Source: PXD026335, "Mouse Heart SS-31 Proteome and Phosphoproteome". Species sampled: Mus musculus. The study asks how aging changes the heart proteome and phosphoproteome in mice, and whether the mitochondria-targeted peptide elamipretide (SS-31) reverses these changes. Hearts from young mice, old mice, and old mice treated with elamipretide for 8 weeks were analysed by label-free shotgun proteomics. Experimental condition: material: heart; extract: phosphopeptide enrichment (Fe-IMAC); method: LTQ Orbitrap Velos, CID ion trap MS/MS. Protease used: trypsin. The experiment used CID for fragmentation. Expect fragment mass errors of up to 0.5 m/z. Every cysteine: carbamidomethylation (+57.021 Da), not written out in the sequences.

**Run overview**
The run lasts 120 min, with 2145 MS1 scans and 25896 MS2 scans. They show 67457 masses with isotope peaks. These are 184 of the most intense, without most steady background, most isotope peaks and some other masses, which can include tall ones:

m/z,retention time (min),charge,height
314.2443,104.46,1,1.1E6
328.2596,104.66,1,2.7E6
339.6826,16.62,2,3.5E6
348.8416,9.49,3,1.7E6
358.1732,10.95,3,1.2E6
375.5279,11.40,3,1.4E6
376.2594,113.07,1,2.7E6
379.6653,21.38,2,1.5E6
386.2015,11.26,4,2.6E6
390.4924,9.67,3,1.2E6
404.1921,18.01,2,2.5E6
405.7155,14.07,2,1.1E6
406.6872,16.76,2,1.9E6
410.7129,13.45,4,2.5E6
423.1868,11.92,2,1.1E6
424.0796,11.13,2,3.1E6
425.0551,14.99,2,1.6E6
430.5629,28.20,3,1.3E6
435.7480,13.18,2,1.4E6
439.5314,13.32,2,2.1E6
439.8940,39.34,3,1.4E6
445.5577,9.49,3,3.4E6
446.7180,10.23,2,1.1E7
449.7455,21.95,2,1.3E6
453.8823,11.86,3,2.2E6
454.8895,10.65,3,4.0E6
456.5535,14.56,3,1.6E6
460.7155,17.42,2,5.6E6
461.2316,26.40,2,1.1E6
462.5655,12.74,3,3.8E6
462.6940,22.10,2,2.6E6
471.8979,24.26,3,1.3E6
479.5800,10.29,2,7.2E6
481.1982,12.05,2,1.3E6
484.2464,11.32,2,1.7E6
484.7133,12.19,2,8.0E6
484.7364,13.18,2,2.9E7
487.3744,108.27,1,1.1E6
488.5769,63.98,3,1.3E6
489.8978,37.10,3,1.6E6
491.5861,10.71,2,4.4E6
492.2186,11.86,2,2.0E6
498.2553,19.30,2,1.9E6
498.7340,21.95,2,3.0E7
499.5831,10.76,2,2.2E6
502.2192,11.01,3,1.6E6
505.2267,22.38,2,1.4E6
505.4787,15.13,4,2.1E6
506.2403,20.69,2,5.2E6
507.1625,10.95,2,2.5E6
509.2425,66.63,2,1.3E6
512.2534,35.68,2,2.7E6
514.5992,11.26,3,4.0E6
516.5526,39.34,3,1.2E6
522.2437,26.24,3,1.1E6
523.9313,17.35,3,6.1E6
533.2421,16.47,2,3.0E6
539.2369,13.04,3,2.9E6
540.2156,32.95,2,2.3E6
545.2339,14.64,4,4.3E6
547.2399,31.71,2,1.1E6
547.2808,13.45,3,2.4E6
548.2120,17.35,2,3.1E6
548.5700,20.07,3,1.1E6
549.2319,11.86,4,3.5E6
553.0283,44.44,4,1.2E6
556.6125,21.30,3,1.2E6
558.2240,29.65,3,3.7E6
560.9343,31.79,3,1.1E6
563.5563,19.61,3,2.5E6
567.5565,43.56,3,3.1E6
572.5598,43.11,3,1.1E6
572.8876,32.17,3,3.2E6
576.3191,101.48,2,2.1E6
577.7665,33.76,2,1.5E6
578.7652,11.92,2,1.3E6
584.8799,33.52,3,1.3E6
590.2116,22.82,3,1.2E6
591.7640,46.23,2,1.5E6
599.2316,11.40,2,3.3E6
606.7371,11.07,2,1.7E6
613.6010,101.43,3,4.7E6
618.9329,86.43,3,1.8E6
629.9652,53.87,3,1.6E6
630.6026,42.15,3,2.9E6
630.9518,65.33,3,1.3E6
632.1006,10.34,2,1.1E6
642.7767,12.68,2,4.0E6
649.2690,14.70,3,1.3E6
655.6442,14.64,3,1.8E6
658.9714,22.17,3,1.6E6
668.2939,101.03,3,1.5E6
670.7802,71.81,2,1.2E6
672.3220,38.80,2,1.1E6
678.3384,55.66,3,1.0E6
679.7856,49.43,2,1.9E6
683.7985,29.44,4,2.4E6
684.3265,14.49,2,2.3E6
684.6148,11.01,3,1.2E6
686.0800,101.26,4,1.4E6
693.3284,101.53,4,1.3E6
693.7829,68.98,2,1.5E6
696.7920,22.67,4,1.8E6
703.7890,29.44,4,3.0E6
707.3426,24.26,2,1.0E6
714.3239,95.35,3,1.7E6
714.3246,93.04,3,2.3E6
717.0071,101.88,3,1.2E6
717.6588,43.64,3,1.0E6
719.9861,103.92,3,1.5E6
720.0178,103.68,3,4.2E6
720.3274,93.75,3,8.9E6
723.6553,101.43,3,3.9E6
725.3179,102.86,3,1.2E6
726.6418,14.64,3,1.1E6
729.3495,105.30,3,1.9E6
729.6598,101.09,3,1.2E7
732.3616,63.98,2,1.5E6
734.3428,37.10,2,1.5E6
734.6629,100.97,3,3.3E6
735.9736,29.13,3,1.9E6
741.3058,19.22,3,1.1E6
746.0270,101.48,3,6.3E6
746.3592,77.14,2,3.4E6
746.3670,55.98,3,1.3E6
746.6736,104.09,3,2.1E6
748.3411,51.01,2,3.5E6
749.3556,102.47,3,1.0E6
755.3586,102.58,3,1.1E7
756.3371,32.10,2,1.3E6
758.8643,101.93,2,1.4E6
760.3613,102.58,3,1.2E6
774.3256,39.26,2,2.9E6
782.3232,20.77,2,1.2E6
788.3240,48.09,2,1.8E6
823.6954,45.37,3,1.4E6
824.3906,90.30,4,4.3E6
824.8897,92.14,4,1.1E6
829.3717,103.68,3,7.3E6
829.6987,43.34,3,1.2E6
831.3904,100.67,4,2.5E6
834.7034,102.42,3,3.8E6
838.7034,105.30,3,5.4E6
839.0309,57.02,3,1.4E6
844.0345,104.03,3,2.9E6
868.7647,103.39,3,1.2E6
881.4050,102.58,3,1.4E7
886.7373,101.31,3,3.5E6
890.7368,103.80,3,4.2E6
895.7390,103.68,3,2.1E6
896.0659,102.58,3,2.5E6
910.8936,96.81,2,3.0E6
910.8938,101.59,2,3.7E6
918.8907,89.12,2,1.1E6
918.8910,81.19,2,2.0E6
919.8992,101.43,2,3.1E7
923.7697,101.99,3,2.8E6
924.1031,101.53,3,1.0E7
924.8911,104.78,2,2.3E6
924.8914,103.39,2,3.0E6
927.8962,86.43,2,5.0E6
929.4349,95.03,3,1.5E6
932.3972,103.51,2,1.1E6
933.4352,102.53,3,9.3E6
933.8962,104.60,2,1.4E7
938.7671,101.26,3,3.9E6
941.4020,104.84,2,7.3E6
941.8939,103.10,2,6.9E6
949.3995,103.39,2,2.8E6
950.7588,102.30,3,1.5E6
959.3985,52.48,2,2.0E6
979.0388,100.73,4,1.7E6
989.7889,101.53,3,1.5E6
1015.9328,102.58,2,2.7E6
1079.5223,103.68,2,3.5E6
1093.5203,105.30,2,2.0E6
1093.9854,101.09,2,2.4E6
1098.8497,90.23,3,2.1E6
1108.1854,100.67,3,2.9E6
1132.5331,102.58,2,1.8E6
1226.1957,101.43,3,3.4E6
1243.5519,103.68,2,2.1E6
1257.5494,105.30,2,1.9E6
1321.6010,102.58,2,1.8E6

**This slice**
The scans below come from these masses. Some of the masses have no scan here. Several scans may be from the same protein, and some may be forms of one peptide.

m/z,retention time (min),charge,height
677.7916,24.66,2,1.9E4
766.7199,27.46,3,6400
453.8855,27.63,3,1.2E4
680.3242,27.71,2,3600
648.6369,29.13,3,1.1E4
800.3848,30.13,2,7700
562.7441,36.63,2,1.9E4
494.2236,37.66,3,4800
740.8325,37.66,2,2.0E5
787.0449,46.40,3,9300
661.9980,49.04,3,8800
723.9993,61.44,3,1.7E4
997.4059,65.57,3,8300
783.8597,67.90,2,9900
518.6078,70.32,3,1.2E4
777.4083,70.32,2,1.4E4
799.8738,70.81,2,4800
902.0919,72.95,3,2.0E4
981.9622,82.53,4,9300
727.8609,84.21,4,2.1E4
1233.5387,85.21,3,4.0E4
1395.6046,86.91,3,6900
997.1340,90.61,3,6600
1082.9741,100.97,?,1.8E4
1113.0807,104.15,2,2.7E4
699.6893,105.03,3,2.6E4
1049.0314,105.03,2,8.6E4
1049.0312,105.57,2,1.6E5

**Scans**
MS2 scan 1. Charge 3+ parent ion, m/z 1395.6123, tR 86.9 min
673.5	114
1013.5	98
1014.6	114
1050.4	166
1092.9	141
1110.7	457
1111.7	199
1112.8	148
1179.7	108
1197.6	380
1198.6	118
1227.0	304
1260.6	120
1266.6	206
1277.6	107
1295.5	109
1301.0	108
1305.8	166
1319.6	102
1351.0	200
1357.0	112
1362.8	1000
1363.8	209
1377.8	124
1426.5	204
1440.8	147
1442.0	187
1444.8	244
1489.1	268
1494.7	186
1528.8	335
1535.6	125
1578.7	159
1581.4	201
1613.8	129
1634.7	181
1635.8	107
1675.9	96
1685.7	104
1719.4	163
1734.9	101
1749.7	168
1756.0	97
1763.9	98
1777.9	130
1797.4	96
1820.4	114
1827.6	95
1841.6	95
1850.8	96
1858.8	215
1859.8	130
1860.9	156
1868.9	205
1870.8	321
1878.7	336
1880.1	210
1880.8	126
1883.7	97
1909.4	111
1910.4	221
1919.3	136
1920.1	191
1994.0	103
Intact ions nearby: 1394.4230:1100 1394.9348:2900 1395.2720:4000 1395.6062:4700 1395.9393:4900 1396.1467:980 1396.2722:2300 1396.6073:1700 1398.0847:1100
Annotation:
- y10, 1013.5
- y11, 1110.7
- y12, 1277.6
- y32^2, 1756.0
- y12-H3PO4, 1179.7
- y12-NH3, 1260.6
- b11-H2O, 1197.6
- b26-H2O^2, 1444.8
- b35-H3PO4^2, 1878.7
- y11 13C, 1111.7
- b11-H2O 13C, 1198.6
Interpretation: EGWGQDRLGSEEEVDEDLTVDESSQDS(ph)PPSQASLTPGR with an M+2 precursor 25%; EGWGQDRLGS(ph)EEEVDEDLTVDESSQDSPPSQASLTPGR with an M+2 precursor 20%
The site of the modification is ambiguous.
Source protein: Microtubule-associated protein tau (Mapt, P10637), if the peptide is right

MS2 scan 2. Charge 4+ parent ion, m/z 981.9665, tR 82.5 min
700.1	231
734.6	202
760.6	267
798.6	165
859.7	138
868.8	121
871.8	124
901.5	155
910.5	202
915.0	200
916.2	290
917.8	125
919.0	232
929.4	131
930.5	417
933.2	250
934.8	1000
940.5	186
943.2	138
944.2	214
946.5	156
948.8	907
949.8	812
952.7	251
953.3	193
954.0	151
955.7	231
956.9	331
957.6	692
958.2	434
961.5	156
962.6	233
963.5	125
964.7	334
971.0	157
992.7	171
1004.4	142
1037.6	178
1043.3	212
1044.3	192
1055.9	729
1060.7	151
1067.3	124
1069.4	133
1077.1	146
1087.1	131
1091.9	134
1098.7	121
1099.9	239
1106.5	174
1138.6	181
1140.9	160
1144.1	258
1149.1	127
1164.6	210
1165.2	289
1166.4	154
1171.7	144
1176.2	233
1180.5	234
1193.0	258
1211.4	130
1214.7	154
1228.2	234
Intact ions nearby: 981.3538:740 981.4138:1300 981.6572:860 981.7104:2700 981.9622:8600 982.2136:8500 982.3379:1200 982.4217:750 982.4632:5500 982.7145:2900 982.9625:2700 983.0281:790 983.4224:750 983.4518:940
Annotation: none
Interpretation: unassigned

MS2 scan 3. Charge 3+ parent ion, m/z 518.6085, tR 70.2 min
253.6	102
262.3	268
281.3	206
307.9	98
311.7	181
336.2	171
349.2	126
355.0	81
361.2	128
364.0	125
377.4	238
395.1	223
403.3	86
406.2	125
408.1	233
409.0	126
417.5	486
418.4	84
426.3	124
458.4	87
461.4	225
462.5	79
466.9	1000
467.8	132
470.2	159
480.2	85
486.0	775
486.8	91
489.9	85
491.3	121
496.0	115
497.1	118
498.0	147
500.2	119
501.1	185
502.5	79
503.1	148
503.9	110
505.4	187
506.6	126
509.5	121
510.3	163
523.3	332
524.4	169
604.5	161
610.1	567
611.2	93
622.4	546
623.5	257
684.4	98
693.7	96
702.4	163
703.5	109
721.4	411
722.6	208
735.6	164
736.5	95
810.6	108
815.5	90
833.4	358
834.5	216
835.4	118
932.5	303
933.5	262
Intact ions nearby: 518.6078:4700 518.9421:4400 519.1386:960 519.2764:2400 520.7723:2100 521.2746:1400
Annotation:
- y4, 426.3
- y5, 523.3
- y5^2, 262.3
- y6, 622.4
- y7, 721.4
- y9^2, 461.4
- y12^2, 610.1
- y13^2, 693.7
- b3, 336.2
- b8, 833.4
- b8^2, 417.5
- b9, 932.5
- b9^2, 466.9
- b7-H3PO4^2 or y6^2, 311.7
- prec-H3PO4^3, 486.0
- y6 13C, 623.5
- y7 13C, 722.6
Interpretation: PAS(ph)PVTSLVVPAAHK 99%
Source protein: Nascent polypeptide-associated complex subunit alpha, muscle-specific form (Naca, P70670)

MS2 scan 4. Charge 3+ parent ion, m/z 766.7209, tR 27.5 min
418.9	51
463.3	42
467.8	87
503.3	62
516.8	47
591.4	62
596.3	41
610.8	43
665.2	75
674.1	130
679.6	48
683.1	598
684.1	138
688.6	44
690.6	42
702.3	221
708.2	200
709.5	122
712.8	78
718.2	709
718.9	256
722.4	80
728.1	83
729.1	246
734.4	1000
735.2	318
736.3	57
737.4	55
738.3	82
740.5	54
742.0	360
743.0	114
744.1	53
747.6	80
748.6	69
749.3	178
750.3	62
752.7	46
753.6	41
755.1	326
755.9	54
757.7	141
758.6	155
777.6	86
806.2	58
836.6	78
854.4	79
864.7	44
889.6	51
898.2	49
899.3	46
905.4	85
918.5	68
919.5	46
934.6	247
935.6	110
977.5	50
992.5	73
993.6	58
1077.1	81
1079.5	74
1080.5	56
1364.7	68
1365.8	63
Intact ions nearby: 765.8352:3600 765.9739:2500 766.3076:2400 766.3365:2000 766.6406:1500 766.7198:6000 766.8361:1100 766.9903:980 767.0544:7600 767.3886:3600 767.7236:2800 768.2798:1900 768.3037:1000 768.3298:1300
Annotation:
- y5, 463.3
- y6, 591.4
- y7, 690.6
- y8, 777.6
- y9, 905.4
- y10, 992.5
- y11, 1079.5
- y14, 1364.7
- y14^2, 683.1
- b8, 934.6
- b16^2, 854.4
- b17^2, 918.5
- y14-H2O^2, 674.1
- b8-H3PO4, 836.6
- b8-H3PO4^2, 418.9
- b8^2 or b9-H3PO4^2, 467.8
- prec-H3PO4^3, 734.4
- b8 13C, 935.6
- y10 13C, 993.6
- y11 13C, 1080.5
- y14 13C, 1365.8
Interpretation: KRAS(ph)LVAQPSTSSQSVQTSGAK 90%
Source protein: SAYSvFN domain-containing protein 1 (Saysd1, Q8K190)

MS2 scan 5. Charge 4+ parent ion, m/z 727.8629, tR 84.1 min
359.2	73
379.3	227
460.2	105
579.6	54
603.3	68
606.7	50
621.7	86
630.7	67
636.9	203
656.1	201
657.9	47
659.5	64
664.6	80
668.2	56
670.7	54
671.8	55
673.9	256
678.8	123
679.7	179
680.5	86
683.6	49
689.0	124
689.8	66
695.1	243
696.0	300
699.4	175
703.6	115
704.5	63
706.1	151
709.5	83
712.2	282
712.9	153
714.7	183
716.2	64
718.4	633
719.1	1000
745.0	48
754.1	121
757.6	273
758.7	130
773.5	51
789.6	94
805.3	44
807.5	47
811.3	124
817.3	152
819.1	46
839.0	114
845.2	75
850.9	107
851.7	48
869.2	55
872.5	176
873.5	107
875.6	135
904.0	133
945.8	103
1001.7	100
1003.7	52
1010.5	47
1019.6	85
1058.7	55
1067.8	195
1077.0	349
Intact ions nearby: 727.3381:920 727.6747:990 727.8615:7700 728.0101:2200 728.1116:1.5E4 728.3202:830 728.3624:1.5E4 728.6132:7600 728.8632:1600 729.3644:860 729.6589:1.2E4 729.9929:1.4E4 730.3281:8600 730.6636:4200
Annotation:
- y3, 359.2
- y4, 460.2
- y7, 757.6
- y7^2, 379.3
- y8, 872.5
- y9, 1001.7
- b7, 719.1
- b14^2, 754.1
- b15^2, 789.6
- b17^2, 875.6
- b18^2, 904.0
- b19^3, 636.9
- b21^3, 718.4
- b25^3, 850.9
- prec-H3PO4^4, 703.6
- y7 13C, 758.7
- y8 13C, 873.5
Interpretation: LGSPARHS(ph)PLDVPVAGDGTEDPSLTALR 60%; LGS(ph)PARHSPLDVPVAGDGTEDPSLTALR 35%
The site of the modification is ambiguous.
Source protein: Palmdelphin (Palmd, Q9JHU2)

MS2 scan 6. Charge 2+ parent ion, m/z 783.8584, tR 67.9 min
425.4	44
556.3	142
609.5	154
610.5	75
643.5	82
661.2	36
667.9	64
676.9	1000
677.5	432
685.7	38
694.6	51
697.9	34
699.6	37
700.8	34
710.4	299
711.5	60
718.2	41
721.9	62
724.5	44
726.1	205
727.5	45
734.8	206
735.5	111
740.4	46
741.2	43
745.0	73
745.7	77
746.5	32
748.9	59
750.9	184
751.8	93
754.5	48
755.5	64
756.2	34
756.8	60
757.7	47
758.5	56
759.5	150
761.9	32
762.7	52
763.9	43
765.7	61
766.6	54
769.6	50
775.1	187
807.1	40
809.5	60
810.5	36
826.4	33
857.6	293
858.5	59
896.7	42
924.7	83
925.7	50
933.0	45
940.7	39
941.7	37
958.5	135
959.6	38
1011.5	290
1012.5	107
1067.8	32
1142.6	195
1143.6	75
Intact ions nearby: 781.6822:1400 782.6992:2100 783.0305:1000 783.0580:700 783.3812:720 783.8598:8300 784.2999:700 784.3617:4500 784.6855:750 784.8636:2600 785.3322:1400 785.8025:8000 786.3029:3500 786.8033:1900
Annotation:
- y5, 609.5
- y6, 710.4
- y7, 809.5
- y8, 924.7
- y9, 1011.5
- y10, 1142.6
- y12^2, 676.9
- b4, 425.4
- b5, 556.3
- b6, 643.5
- b7, 758.5
- b8, 857.6
- b9, 958.5
- y8-H3PO4, 826.4
- b7-H2O, 740.4
- b9-H2O, 940.7
- prec-H2O^2, 775.1
- y5 13C, 610.5
- y7 13C, 810.5
- b8 13C, 858.5
- y8 13C, 925.7
- b9 13C, 959.6
- y9 13C, 1012.5
- y10 13C, 1143.6
Interpretation: VDPIMSDVTPTS(ph)PK 90%; VDPIMSDVTPT(ph)SPK 10%
The site of the modification is ambiguous.
Source protein: Nascent polypeptide-associated complex subunit alpha, muscle-specific form (Naca, P70670)

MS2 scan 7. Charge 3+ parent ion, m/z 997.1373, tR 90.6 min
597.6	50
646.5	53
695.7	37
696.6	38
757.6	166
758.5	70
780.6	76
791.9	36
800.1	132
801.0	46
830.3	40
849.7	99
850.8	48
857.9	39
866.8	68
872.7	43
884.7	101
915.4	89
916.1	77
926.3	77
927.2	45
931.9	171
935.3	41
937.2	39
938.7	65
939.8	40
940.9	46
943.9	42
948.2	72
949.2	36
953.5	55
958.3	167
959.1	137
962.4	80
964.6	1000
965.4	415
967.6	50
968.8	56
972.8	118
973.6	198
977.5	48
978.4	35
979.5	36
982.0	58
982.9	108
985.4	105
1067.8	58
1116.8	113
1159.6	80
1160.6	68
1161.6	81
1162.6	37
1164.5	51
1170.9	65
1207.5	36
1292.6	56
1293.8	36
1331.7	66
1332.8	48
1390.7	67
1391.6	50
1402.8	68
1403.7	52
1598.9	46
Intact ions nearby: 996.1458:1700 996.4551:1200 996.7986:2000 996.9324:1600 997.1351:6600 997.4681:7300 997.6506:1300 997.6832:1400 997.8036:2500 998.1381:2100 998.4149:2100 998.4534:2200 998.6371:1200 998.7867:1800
Annotation:
- y7, 757.6
- y8, 872.7
- y13, 1331.7
- y14, 1402.8
- y16, 1598.9
- y16^2, 800.1
- y17^2, 849.7
- y25^3, 884.7
- b12, 1390.7
- b17^2, 915.4
- b21^2, 1116.8
- b11-H3PO4^2, 597.6
- b12-H3PO4, 1292.6
- b15-H3PO4^2, 780.6
- b17-H3PO4^2, 866.8
- b19-H2O^2, 985.4
- b21-H3PO4^2, 1067.8
- prec-H3PO4^3, 964.6
- y7 13C, 758.5
- b12-H3PO4 13C, 1293.8
- y13 13C, 1332.8
- b12 13C, 1391.6
- y14 13C, 1403.7
Interpretation: LGS(ph)PARHS(ph)PLDVPVAGDGTEDPSLTALR with an M+1 precursor 90%
Source protein: Palmdelphin (Palmd, Q9JHU2)

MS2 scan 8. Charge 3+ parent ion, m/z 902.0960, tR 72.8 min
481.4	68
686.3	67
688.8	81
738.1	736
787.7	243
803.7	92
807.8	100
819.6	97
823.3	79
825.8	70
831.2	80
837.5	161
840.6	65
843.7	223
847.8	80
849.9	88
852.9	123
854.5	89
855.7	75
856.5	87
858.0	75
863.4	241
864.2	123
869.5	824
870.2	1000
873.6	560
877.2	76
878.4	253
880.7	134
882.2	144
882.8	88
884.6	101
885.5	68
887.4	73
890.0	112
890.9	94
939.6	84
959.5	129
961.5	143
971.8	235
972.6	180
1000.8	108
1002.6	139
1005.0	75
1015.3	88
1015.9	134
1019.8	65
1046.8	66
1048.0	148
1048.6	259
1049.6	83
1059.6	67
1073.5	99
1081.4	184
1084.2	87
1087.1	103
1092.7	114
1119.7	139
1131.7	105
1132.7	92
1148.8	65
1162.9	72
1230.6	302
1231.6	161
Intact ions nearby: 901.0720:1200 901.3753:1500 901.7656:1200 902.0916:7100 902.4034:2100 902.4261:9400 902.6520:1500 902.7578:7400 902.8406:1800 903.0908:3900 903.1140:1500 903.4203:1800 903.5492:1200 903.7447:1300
Annotation:
- y9, 961.5
- y9^2, 481.4
- y10, 1048.6
- y14^2, 738.1
- y15^2, 787.7
- y16^2, 823.3
- y17^2, 873.6
- y20^2, 1015.9
- y21^2, 1059.6
- b10, 959.5
- b12, 1131.7
- b13, 1230.6
- b22-H2O^2, 1092.7
- y9-H3PO4 or b18-H2O^2, 863.4
- prec-H3PO4^3, 869.5
- y10 13C, 1049.6
- b12 13C, 1132.7
- b13 13C, 1231.6
Interpretation: ETPATSSEGVTAVPSEISPS(ph)PPTPASK 55%; ETPATSSEGVTAVPSEISPSPPT(ph)PASK 15%; ETPATSSEGVTAVPSEISPSPPTPAS(ph)K 5%
The site of the modification is ambiguous.
Source protein: Nascent polypeptide-associated complex subunit alpha, muscle-specific form (Naca, P70670), if the peptide is right

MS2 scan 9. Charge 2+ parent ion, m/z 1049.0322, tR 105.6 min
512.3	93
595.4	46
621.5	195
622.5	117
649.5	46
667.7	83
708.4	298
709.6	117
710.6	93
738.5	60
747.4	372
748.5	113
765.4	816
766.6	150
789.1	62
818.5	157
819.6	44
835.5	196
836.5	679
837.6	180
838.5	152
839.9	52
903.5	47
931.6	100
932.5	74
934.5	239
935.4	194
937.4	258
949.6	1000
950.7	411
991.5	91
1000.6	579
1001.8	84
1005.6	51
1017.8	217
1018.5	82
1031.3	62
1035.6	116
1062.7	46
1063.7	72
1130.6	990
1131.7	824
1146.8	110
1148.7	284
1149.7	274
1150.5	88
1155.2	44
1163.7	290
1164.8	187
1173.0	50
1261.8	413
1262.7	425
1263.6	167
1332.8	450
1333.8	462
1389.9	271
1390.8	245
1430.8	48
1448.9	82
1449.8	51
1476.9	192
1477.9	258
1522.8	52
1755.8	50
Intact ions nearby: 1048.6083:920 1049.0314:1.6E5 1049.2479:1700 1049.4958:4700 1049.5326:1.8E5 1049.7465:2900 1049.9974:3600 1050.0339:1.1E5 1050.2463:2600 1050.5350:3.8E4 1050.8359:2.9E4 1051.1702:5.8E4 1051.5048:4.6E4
Annotation:
- y6, 708.4
- y7, 765.4
- y8, 836.5
- y9, 949.6
- y10, 1062.7
- y11, 1163.7
- y12, 1262.7
- y13, 1333.8
- y13^2, 667.7
- y14, 1448.9
- y18^2, 937.4
- b6, 649.5
- b8, 835.5
- b9, 934.5
- b10, 1035.6
- b11, 1148.7
- b12, 1261.8
- b13, 1332.8
- b14, 1389.9
- b15, 1476.9
- y8-H3PO4, 738.5
- y9-H2O, 931.6
- y11-NH3, 1146.8
- y14-H2O, 1430.8
- y16-H3PO4^2, 789.1
- b7-NH3, 747.4
- b10-NH3, 1018.5
- b11-H2O, 1130.6
- y5 or a6, 621.5
- y8-H2O or b8-NH3, 818.5
- y6 13C, 709.6
- y7 13C, 766.6
- y8 13C, 837.6
- y9 13C, 950.7
- b11-H2O 13C, 1131.7
- y12 13C, 1263.6
- b14 13C, 1390.8
- y14 13C, 1449.8
Interpretation: (pyro)-QIPTPEDAVTILAGSPLS(ph)PK 80%; (pyro)-QIPTPEDAVTILAGS(ph)PLSPK 15%
The site of the modification is ambiguous.
Source protein: Nascent polypeptide-associated complex subunit alpha, muscle-specific form (Naca, P70670)

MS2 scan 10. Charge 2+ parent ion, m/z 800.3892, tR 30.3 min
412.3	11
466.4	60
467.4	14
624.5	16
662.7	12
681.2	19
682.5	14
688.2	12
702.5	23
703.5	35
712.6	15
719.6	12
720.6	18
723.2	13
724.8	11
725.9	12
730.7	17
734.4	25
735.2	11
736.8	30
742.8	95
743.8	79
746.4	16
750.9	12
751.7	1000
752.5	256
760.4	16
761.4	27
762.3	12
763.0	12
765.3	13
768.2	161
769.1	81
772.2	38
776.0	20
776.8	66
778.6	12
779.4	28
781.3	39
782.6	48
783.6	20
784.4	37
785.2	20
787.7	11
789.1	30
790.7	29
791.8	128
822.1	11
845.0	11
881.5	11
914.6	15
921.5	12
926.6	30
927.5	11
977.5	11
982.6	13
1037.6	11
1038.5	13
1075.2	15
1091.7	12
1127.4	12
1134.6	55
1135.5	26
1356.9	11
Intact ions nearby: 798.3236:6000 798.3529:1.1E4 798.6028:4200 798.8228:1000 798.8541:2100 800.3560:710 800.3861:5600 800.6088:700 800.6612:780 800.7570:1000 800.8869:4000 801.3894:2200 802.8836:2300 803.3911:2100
Annotation:
- y4, 466.4
- y8, 790.7
- b11, 1134.6
- y7-NH3, 702.5
- b4-H3PO4, 412.3
- a7, 782.6
- prec-H3PO4^2, 751.7
- prec-H2O^2, 791.8
- y4 13C, 467.4
- b11 13C, 1135.5
Interpretation: RSS(ph)VNGEAGPVPPPR 55%; RS(ph)SVNGEAGPVPPPR 40%
The site of the modification is ambiguous.
Source protein: EH domain-binding protein 1-like protein 1 (Ehbp1l1, Q99MS7)

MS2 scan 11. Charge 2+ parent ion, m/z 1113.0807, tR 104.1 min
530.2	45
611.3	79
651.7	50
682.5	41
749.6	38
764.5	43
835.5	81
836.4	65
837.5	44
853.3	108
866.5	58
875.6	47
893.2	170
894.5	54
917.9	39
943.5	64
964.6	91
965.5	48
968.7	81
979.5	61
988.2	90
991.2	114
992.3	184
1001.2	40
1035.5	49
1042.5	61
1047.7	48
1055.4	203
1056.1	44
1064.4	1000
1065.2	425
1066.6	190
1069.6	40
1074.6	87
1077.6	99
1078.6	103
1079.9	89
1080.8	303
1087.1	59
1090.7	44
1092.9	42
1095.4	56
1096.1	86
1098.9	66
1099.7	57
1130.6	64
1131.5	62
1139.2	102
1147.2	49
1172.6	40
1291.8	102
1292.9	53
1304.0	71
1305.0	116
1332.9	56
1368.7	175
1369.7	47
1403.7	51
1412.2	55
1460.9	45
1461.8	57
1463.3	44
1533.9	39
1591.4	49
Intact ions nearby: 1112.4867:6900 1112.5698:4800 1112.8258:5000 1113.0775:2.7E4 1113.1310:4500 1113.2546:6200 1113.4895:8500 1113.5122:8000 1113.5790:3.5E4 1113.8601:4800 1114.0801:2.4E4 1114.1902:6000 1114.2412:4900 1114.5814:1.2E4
Annotation:
- y6, 749.6
- y9, 964.6
- y10, 1077.6
- y12, 1291.8
- y14, 1461.8
- y19^2, 1001.2
- b7, 764.5
- b8, 835.5
- b10, 1035.5
- b13, 1332.9
- y8-H2O, 875.6
- y9-H3PO4, 866.5
- y11-H3PO4, 1092.9
- y11-H2O, 1172.6
- y14-H3PO4^2, 682.5
- y19-H2O^2, 992.3
- b11-H2O, 1130.6
- b20-H3PO4^2, 991.2
- y17-H3PO4^2 or y16^2, 853.3
- y17-H2O^2 or y8, 893.2
- prec-H3PO4^2, 1064.4
- y9 13C, 965.5
Interpretation: (pyro)-QIPTPEDAVTILAGSPLS(ph)PKK 70%; (pyro)-QIPTPEDAVTILAGS(ph)PLSPKK 25%
The site of the modification is ambiguous.
Source protein: Nascent polypeptide-associated complex subunit alpha, muscle-specific form (Naca, P70670)

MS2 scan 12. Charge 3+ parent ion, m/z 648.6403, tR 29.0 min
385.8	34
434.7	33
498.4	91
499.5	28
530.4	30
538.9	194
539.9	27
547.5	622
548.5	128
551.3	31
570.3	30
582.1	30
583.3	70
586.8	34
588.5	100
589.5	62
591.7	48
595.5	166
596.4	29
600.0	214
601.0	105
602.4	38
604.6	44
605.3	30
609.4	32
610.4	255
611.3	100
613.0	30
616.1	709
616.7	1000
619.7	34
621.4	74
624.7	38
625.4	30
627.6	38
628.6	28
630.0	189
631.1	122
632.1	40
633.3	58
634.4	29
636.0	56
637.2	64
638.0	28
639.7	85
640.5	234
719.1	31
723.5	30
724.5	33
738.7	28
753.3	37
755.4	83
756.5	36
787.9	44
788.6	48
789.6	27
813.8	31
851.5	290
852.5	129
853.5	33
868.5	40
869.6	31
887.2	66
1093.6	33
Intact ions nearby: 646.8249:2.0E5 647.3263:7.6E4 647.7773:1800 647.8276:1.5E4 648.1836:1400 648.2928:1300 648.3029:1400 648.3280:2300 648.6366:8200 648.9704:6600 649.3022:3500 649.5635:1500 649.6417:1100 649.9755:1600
Annotation:
- y6, 588.5
- y7, 755.4
- y8, 868.5
- y10, 1093.6
- y10^2, 547.5
- b6, 723.5
- y8-H3PO4^2, 385.8
- y10-H3PO4^2, 498.4
- b11-H3PO4^2, 630.0
- b10^2 or b5, 595.5
- b7 or y15^2, 851.5
- prec-H3PO4^3, 616.1
- y7 13C, 756.5
Interpretation: LEQHSQQPQLS(ph)PATSGR 98%
Source protein: Torsin-1A-interacting protein 1 (Tor1aip1, Q921T2)

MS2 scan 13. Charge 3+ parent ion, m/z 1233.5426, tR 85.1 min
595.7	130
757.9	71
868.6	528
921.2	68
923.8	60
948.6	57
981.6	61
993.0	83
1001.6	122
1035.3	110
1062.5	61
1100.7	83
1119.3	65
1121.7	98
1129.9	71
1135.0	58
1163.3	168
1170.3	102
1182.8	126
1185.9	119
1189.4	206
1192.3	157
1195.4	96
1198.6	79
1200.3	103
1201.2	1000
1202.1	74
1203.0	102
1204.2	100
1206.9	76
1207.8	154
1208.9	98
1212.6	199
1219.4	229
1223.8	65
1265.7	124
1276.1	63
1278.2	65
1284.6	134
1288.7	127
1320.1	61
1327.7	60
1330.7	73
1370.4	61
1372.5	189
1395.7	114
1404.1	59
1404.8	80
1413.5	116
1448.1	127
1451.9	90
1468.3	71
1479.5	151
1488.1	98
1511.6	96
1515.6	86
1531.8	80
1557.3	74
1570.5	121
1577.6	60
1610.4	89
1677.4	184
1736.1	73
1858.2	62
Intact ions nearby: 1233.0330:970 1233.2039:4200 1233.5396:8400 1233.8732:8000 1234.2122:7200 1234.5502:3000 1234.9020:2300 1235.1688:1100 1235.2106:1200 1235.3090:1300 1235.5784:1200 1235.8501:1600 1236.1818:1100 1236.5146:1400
Annotation:
- y10, 1284.6
- y17^2, 1035.3
- y19^2, 1135.0
- y20^2, 1185.9
- y24^2, 1404.1
- y25^2, 1468.3
- b20^2, 1100.7
- b22^2, 1207.8
- y23-H2O^2, 1330.7
- b22-H2O^2, 1198.6
- y9 or y29-H2O^3, 1121.7
Interpretation: ESTSETKEQPPNTEAPDNEDVDYEETTEEIDR with an M+1 precursor 40%; ESTSETKEQPPNTEAPDN(deam)EDVDYEETTEEIDR 5%
The extra dalton could be deamidation or an isotope peak.
Source protein: Beta-taxilin (Txlnb, Q8VBT1), if the peptide is right

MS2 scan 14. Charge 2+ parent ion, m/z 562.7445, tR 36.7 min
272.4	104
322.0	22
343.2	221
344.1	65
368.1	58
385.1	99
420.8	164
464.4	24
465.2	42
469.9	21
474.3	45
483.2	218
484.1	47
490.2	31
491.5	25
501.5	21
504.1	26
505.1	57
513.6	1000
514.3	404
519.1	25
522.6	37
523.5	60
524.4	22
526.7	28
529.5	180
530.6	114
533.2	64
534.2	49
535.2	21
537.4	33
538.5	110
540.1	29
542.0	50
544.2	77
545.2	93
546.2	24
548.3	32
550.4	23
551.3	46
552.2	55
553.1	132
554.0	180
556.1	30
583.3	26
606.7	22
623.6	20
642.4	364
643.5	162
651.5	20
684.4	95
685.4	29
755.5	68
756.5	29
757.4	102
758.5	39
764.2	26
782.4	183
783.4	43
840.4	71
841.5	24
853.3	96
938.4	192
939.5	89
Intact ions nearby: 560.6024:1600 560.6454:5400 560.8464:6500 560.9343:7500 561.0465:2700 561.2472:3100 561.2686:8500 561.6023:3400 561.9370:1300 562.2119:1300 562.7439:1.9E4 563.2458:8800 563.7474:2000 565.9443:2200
Annotation:
- y2, 272.4
- y3, 343.2
- y4, 474.3
- y5, 545.2
- y6, 642.4
- y7, 757.4
- y8, 938.4
- b3, 368.1
- b4, 483.2
- b7, 782.4
- b8, 853.3
- y8-H3PO4, 840.4
- y8-H3PO4^2, 420.8
- b4-H3PO4, 385.1
- b4-H2O, 465.2
- b6-H3PO4, 553.1
- b7-H3PO4, 684.4
- b7-H2O, 764.2
- b8-H3PO4, 755.5
- prec-H3PO4^2, 513.6
- prec-H2O^2, 554.0
- b4 13C, 484.1
- y5 13C, 546.2
- y6 13C, 643.5
- b7-H3PO4 13C, 685.4
- b8-H3PO4 13C, 756.5
- y7 13C, 758.5
- b7 13C, 783.4
- y8-H3PO4 13C, 841.5
Interpretation: SVT(ph)DPAMAPR 98%
Source protein: Nascent polypeptide-associated complex subunit alpha, muscle-specific form (Naca, P70670)

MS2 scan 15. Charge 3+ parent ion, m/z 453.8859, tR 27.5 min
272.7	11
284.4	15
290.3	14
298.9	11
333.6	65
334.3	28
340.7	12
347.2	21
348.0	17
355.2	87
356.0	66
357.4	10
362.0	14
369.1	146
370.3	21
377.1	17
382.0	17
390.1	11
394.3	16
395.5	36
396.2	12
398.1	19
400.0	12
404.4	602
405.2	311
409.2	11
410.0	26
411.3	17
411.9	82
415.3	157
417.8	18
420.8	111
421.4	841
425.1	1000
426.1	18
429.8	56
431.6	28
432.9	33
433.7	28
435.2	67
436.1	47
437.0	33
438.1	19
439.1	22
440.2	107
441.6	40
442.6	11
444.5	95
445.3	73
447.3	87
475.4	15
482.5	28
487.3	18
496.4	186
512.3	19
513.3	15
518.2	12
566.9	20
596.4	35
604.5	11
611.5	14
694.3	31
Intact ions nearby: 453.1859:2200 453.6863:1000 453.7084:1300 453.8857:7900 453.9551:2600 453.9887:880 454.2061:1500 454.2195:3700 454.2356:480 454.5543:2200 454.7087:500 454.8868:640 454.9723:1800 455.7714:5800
Annotation:
- y3, 369.1
- y4, 440.2
- y6^2, 333.6
- y10^2, 566.9
- b6, 694.3
- b9^2, 496.4
- y7-H2O^2, 415.3
- y8-H3PO4^2, 432.9
- b7-H3PO4^2, 347.2
- b8-H3PO4^2, 411.9
- b9-H3PO4^2, 447.3
- prec-H3PO4^3, 421.4
- y3 13C, 370.3
Interpretation: ARLGDT(ph)PEAPPR 99%
Source protein: EH domain-binding protein 1-like protein 1 (Ehbp1l1, Q99MS7)

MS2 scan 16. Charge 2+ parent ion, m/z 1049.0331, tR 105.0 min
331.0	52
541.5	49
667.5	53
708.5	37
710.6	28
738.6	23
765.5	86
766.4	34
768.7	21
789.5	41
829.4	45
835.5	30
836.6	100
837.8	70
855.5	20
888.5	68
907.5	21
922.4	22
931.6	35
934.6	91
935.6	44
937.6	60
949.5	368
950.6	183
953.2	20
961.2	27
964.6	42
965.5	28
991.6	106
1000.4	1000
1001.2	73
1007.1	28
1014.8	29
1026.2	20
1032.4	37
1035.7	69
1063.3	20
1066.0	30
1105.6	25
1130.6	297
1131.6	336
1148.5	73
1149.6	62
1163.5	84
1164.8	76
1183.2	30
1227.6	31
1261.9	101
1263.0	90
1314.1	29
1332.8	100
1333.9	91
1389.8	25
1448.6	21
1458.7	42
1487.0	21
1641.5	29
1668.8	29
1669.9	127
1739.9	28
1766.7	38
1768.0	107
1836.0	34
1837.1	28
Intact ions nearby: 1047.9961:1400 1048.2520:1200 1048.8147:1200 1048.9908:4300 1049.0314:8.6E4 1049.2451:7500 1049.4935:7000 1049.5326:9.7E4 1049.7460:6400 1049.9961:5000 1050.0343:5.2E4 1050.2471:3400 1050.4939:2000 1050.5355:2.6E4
Annotation:
- y5, 541.5
- y6, 708.5
- y7, 765.5
- y8, 836.6
- y9, 949.5
- y11, 1163.5
- b8, 835.5
- b9, 934.6
- b10, 1035.7
- b11, 1148.5
- b12, 1261.9
- b13, 1332.8
- b14, 1389.8
- y7-H3PO4, 667.5
- y8-H3PO4, 738.6
- y9-H2O, 931.6
- y10-H3PO4, 964.6
- y12-H3PO4, 1164.8
- b11-H2O, 1130.6
- b11-NH3, 1131.6
- b17-H3PO4, 1668.8
- b18-H2O, 1836.0
- prec-H3PO4^2, 1000.4
- y7 13C, 766.4
- y8 13C, 837.8
- b9 13C, 935.6
- y9 13C, 950.6
- y10-H3PO4 13C, 965.5
- b11 13C, 1149.6
- b12 13C, 1263.0
Interpretation: (pyro)-QIPTPEDAVTILAGS(ph)PLSPK 98%
Source protein: Nascent polypeptide-associated complex subunit alpha, muscle-specific form (Naca, P70670)

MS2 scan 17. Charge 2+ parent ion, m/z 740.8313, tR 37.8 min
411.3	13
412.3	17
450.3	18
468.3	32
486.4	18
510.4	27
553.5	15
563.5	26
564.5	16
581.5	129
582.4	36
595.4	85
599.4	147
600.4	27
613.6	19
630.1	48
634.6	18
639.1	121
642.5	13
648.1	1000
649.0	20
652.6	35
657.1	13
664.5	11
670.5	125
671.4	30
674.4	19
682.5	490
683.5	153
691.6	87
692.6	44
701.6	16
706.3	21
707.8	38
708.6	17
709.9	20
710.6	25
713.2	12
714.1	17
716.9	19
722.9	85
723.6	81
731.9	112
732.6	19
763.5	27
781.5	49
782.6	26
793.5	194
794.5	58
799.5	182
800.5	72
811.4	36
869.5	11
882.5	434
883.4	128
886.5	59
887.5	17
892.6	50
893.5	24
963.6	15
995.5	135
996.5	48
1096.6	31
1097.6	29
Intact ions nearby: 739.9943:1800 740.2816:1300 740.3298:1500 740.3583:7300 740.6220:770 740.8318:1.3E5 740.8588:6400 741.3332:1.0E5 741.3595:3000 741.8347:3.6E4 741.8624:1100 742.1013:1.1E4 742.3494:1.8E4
Annotation:
- y5, 595.4
- y6, 682.5
- y7, 811.4
- y8, 882.5
- y9, 995.5
- y10, 1096.6
- y12^2, 648.1
- b6, 599.4
- b7, 670.5
- b8, 799.5
- b9, 886.5
- y7-H2O, 793.5
- y12-H2O^2, 639.1
- b5-H2O, 468.3
- b6-H2O, 581.5
- b8-H2O, 781.5
- prec-H2O^2, 731.9
- b6-H2O 13C, 582.4
- b6 13C, 600.4
- b7 13C, 671.4
- y6 13C, 683.5
- b8-H2O 13C, 782.6
- b8 13C, 800.5
- y8 13C, 883.4
- b9 13C, 887.5
- y9 13C, 996.5
Interpretation: DAPTTLAESPSS(ph)PK 90%; DAPTTLAESPS(ph)SPK 5%
The site of the modification is ambiguous.
Source protein: Nascent polypeptide-associated complex subunit alpha, muscle-specific form (Naca, P70670)

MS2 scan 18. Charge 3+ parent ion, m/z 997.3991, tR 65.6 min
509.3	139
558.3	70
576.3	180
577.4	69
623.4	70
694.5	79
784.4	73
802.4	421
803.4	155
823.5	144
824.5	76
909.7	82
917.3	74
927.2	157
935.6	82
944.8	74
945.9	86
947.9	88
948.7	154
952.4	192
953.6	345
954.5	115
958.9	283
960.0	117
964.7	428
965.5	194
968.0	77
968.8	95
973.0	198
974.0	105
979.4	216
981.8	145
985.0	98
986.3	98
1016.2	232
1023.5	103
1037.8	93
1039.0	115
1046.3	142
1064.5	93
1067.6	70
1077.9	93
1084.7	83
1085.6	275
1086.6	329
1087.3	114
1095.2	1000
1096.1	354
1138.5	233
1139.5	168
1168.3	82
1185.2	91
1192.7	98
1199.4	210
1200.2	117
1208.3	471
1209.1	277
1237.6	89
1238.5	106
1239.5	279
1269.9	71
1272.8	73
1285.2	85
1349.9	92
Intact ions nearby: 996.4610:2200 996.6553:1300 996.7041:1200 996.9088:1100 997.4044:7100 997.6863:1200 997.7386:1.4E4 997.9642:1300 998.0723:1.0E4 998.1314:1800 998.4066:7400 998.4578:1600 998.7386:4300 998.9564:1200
Annotation:
- y4, 509.3
- y5, 623.4
- y6, 694.5
- y7, 823.5
- y8, 952.4
- y9, 1023.5
- y10, 1138.5
- y11, 1237.6
- y16^2, 953.6
- y19^2, 1095.2
- y21^2, 1208.3
- y22^2, 1272.8
- b5, 576.3
- b7, 802.4
- b10, 1085.6
- b16^2, 927.2
- b19^2, 1084.7
- b23^2, 1285.2
- b5-H2O, 558.3
- b7-H2O, 784.4
- b10-H2O, 1067.6
- b22-H3PO4^2, 1192.7
- b17-H3PO4^2 or y8-NH3, 935.6
- y19-H3PO4^2 or y18^2, 1046.3
- prec-H3PO4^3, 964.7
- b5 13C, 577.4
- b7 13C, 803.4
- y7 13C, 824.5
- y10 13C, 1139.5
Interpretation: TSEEEPEPSVS(ph)ENEEVDAEEANSFQK 95%
Source protein: Beta-taxilin (Txlnb, Q8VBT1)

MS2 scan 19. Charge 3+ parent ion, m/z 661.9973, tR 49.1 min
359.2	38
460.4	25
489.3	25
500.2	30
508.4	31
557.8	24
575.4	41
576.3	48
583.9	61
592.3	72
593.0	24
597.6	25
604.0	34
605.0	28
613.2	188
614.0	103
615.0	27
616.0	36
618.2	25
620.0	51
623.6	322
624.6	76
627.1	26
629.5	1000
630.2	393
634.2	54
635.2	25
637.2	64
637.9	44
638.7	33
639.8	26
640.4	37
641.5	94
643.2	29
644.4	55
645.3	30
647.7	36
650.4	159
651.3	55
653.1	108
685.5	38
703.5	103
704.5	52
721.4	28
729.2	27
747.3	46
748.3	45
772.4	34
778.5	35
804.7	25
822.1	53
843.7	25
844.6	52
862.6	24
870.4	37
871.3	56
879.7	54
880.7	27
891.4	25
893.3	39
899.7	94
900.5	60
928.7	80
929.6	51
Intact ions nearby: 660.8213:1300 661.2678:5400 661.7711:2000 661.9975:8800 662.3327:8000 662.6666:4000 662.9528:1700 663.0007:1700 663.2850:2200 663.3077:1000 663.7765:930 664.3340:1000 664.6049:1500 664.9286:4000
Annotation:
- y6, 703.5
- y11^2, 650.4
- b12-H3PO4^2, 592.3
- b16-H3PO4^2, 822.1
- b12^2 or y11-H2O^2, 641.5
- prec-H3PO4^3, 629.5
- y6 13C, 704.5
Interpretation: KATEIAASKDVS(ph)PSQFPK 98%
Source protein: Nascent polypeptide-associated complex subunit alpha, muscle-specific form (Naca, P70670)

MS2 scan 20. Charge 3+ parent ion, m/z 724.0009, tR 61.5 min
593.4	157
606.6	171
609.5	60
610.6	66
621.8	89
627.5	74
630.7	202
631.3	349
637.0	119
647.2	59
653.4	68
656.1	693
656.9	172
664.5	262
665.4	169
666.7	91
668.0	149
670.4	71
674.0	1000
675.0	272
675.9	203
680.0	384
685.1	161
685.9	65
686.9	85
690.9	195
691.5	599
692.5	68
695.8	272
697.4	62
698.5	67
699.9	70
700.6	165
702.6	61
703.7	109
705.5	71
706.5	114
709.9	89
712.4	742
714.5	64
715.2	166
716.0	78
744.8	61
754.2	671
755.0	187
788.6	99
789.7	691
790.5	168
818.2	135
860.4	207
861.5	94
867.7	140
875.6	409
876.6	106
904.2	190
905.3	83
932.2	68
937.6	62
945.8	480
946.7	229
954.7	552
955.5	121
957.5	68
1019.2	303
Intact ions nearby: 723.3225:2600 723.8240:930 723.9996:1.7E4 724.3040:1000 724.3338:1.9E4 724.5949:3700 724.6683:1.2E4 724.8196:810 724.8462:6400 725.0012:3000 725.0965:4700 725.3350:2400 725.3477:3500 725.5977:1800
Annotation:
- y6, 593.4
- y9, 860.4
- b11^2, 606.6
- b12^2, 656.1
- b14^2, 754.2
- b15^2, 789.7
- b16^2, 818.2
- b17^2, 875.6
- b18^2, 904.2
- b19^2, 954.7
- b20^2, 1019.2
- b20^3, 680.0
- prec-H3PO4^3, 691.5
- y9 13C, 861.5
Interpretation: LGS(ph)PARHSPLDVPVAGDGTED 65%; LGSPARHS(ph)PLDVPVAGDGTED 30%
The site of the modification is ambiguous.
Source protein: Palmdelphin (Palmd, Q9JHU2)

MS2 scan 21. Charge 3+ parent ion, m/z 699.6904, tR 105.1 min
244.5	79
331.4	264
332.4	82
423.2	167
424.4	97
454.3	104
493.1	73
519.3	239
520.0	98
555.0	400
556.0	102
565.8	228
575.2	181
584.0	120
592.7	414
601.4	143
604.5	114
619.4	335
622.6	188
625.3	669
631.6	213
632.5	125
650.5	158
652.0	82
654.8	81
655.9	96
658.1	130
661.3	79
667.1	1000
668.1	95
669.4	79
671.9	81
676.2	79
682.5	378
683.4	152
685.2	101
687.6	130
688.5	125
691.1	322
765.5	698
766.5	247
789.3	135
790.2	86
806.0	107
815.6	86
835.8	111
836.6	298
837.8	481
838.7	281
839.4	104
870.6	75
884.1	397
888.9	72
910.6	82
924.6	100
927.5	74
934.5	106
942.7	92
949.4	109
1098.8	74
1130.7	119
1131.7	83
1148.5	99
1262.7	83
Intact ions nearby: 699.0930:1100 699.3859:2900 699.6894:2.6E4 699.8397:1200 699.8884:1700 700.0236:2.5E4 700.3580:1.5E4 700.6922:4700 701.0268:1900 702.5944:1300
The same neutral mass as scan 16, in a different charge state and at about the same time. Shared peaks include that scan's b9, y7, y8 and y9.
Annotation:
- y2, 244.5
- y3, 331.4
- y7, 765.5
- y8, 836.6
- y9, 949.4
- y12, 1262.7
- y16^2, 837.8
- y17^2, 888.9
- b4, 423.2
- b9, 934.5
- b11^2, 575.2
- b17^2, 884.1
- y14-H3PO4^2, 676.2
- b12-H2O^2, 622.6
- b13-H2O^2, 658.1
- b12^2 or b6-H2O, 631.6
- y16-H3PO4^2 or y15^2, 789.3
- y7 13C, 766.5
Interpretation: (pyro)-QIPTPEDAVTILAGS(ph)PLSPK 95%
Source protein: Nascent polypeptide-associated complex subunit alpha, muscle-specific form (Naca, P70670)

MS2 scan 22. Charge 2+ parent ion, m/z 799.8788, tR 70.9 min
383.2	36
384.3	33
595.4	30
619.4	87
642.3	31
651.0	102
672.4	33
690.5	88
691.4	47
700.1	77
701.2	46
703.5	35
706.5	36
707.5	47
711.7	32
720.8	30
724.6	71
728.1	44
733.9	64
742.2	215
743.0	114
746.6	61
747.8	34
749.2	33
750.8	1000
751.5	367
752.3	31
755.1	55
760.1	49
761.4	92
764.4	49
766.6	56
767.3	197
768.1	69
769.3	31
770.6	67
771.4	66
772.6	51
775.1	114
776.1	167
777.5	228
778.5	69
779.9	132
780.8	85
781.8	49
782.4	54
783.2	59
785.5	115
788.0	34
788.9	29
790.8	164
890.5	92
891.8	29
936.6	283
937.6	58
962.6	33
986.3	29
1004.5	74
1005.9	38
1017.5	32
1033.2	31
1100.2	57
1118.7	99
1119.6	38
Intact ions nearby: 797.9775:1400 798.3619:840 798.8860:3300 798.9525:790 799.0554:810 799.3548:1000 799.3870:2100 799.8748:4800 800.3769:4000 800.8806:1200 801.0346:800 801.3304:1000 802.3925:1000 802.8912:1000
Annotation:
- y5, 619.4
- y6, 690.5
- y7, 777.5
- y8, 890.5
- y9, 1004.5
- y10, 1118.7
- b5, 595.4
- y6-H2O, 672.4
- y12-H3PO4^2, 651.0
- b4-H3PO4, 383.2
- b7-H3PO4, 724.6
- b9-H2O, 962.6
- prec-H3PO4^2, 750.8
- prec-H2O^2, 790.8
- y7 13C, 778.5
- y10 13C, 1119.6
Interpretation: TVS(ph)LNNLSADEVTR 95%; T(ph)VSLNNLSADEVTR 5%
The site of the modification is ambiguous.
Source protein: NADH dehydrogenase [ubiquinone] 1 alpha subcomplex subunit 2 (Ndufa2, Q9CQ75)

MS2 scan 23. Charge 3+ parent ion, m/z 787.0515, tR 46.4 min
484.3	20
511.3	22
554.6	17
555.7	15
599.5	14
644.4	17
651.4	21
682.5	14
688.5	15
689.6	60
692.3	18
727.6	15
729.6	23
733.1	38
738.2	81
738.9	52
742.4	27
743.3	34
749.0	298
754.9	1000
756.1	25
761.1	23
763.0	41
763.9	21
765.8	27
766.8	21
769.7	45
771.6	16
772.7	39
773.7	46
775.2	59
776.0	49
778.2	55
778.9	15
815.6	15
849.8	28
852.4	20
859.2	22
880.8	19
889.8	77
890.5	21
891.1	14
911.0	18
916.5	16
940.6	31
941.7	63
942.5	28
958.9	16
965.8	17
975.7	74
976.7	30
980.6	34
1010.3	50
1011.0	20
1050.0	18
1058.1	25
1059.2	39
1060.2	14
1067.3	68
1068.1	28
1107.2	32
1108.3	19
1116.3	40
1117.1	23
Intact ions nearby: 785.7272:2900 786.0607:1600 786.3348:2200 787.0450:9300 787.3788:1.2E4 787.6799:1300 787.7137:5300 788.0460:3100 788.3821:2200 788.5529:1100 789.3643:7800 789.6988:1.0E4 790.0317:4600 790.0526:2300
Annotation: none
Interpretation: no reliable match

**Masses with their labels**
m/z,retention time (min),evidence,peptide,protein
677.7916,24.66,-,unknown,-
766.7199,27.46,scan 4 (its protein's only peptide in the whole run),KRAS(ph)LVAQPSTSSQSVQTSGAK,Saysd1 (rests on one peptide)
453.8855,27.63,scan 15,ARLGDT(ph)PEAPPR,Ehbp1l1
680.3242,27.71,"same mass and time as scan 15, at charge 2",ARLGDT(ph)PEAPPR,Ehbp1l1
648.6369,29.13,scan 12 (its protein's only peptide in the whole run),LEQHSQQPQLS(ph)PATSGR,Tor1aip1 (rests on one peptide)
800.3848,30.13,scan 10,RSS(ph)VNGEAGPVPPPR (site uncertain),Ehbp1l1
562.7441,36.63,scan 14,SVT(ph)DPAMAPR,Naca
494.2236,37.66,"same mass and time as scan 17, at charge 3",DAPTTLAESPSS(ph)PK (site uncertain),Naca
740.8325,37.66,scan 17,DAPTTLAESPSS(ph)PK (site uncertain),Naca
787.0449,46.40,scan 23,unknown,-
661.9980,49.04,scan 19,KATEIAASKDVS(ph)PSQFPK,Naca
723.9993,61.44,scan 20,LGS(ph)PARHSPLDVPVAGDGTED (site uncertain),Palmd
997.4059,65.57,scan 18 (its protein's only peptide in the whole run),TSEEEPEPSVS(ph)ENEEVDAEEANSFQK,Txlnb (rests on one peptide)
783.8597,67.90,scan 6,VDPIMSDVTPTS(ph)PK (site uncertain),Naca
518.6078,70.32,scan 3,PAS(ph)PVTSLVVPAAHK,Naca
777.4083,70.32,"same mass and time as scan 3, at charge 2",PAS(ph)PVTSLVVPAAHK,Naca
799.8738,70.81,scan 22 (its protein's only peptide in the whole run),TVS(ph)LNNLSADEVTR (site uncertain),Ndufa2 (rests on one peptide)
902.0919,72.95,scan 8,ETPATSSEGVTAVPSEISPS(ph)PPTPASK (uncertain),"Naca, if the peptide is right"
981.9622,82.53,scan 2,unknown,-
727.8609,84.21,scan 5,LGSPARHS(ph)PLDVPVAGDGTEDPSLTALR (site uncertain),Palmd
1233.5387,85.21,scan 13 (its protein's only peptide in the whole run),ESTSETKEQPPNTEAPDNEDVDYEETTEEIDR with an M+1 precursor (only a guess),"Txlnb, if the peptide is right (rests on one peptide)"
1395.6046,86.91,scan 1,EGWGQDRLGSEEEVDEDLTVDESSQDS(ph)PPSQASLTPGR with an M+2 precursor (only a guess),"Mapt, if the peptide is right"
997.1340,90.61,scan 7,LGS(ph)PARHS(ph)PLDVPVAGDGTEDPSLTALR with an M+1 precursor,Palmd
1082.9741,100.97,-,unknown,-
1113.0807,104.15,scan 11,(pyro)-QIPTPEDAVTILAGSPLS(ph)PKK (site uncertain),Naca
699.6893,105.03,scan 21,(pyro)-QIPTPEDAVTILAGS(ph)PLSPK,Naca
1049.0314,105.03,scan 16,(pyro)-QIPTPEDAVTILAGS(ph)PLSPK,Naca
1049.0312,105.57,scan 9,(pyro)-QIPTPEDAVTILAGSPLS(ph)PK (site uncertain),Naca

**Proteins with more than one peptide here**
- Scans 3, 6, 9, 11, 14, 16, 17, 19 and 21: 7 peptides of Nascent polypeptide-associated complex subunit alpha, muscle-specific form (Naca, P70670). These scans cover residues 440-454, 588-597, 811-824, 918-935, 1160-1180 and 1481-1494 of its 2187 residues. Scan 8 may belong here too.
- Scans 5, 7 and 20: 2 peptides of Palmdelphin (Palmd, Q9JHU2). These scans cover residues 513-540 of its 551 residues.
- Scans 10 and 15: 2 peptides of EH domain-binding protein 1-like protein 1 (Ehbp1l1, Q99MS7). These scans cover residues 443-454 and 1442-1456 of its 1716 residues.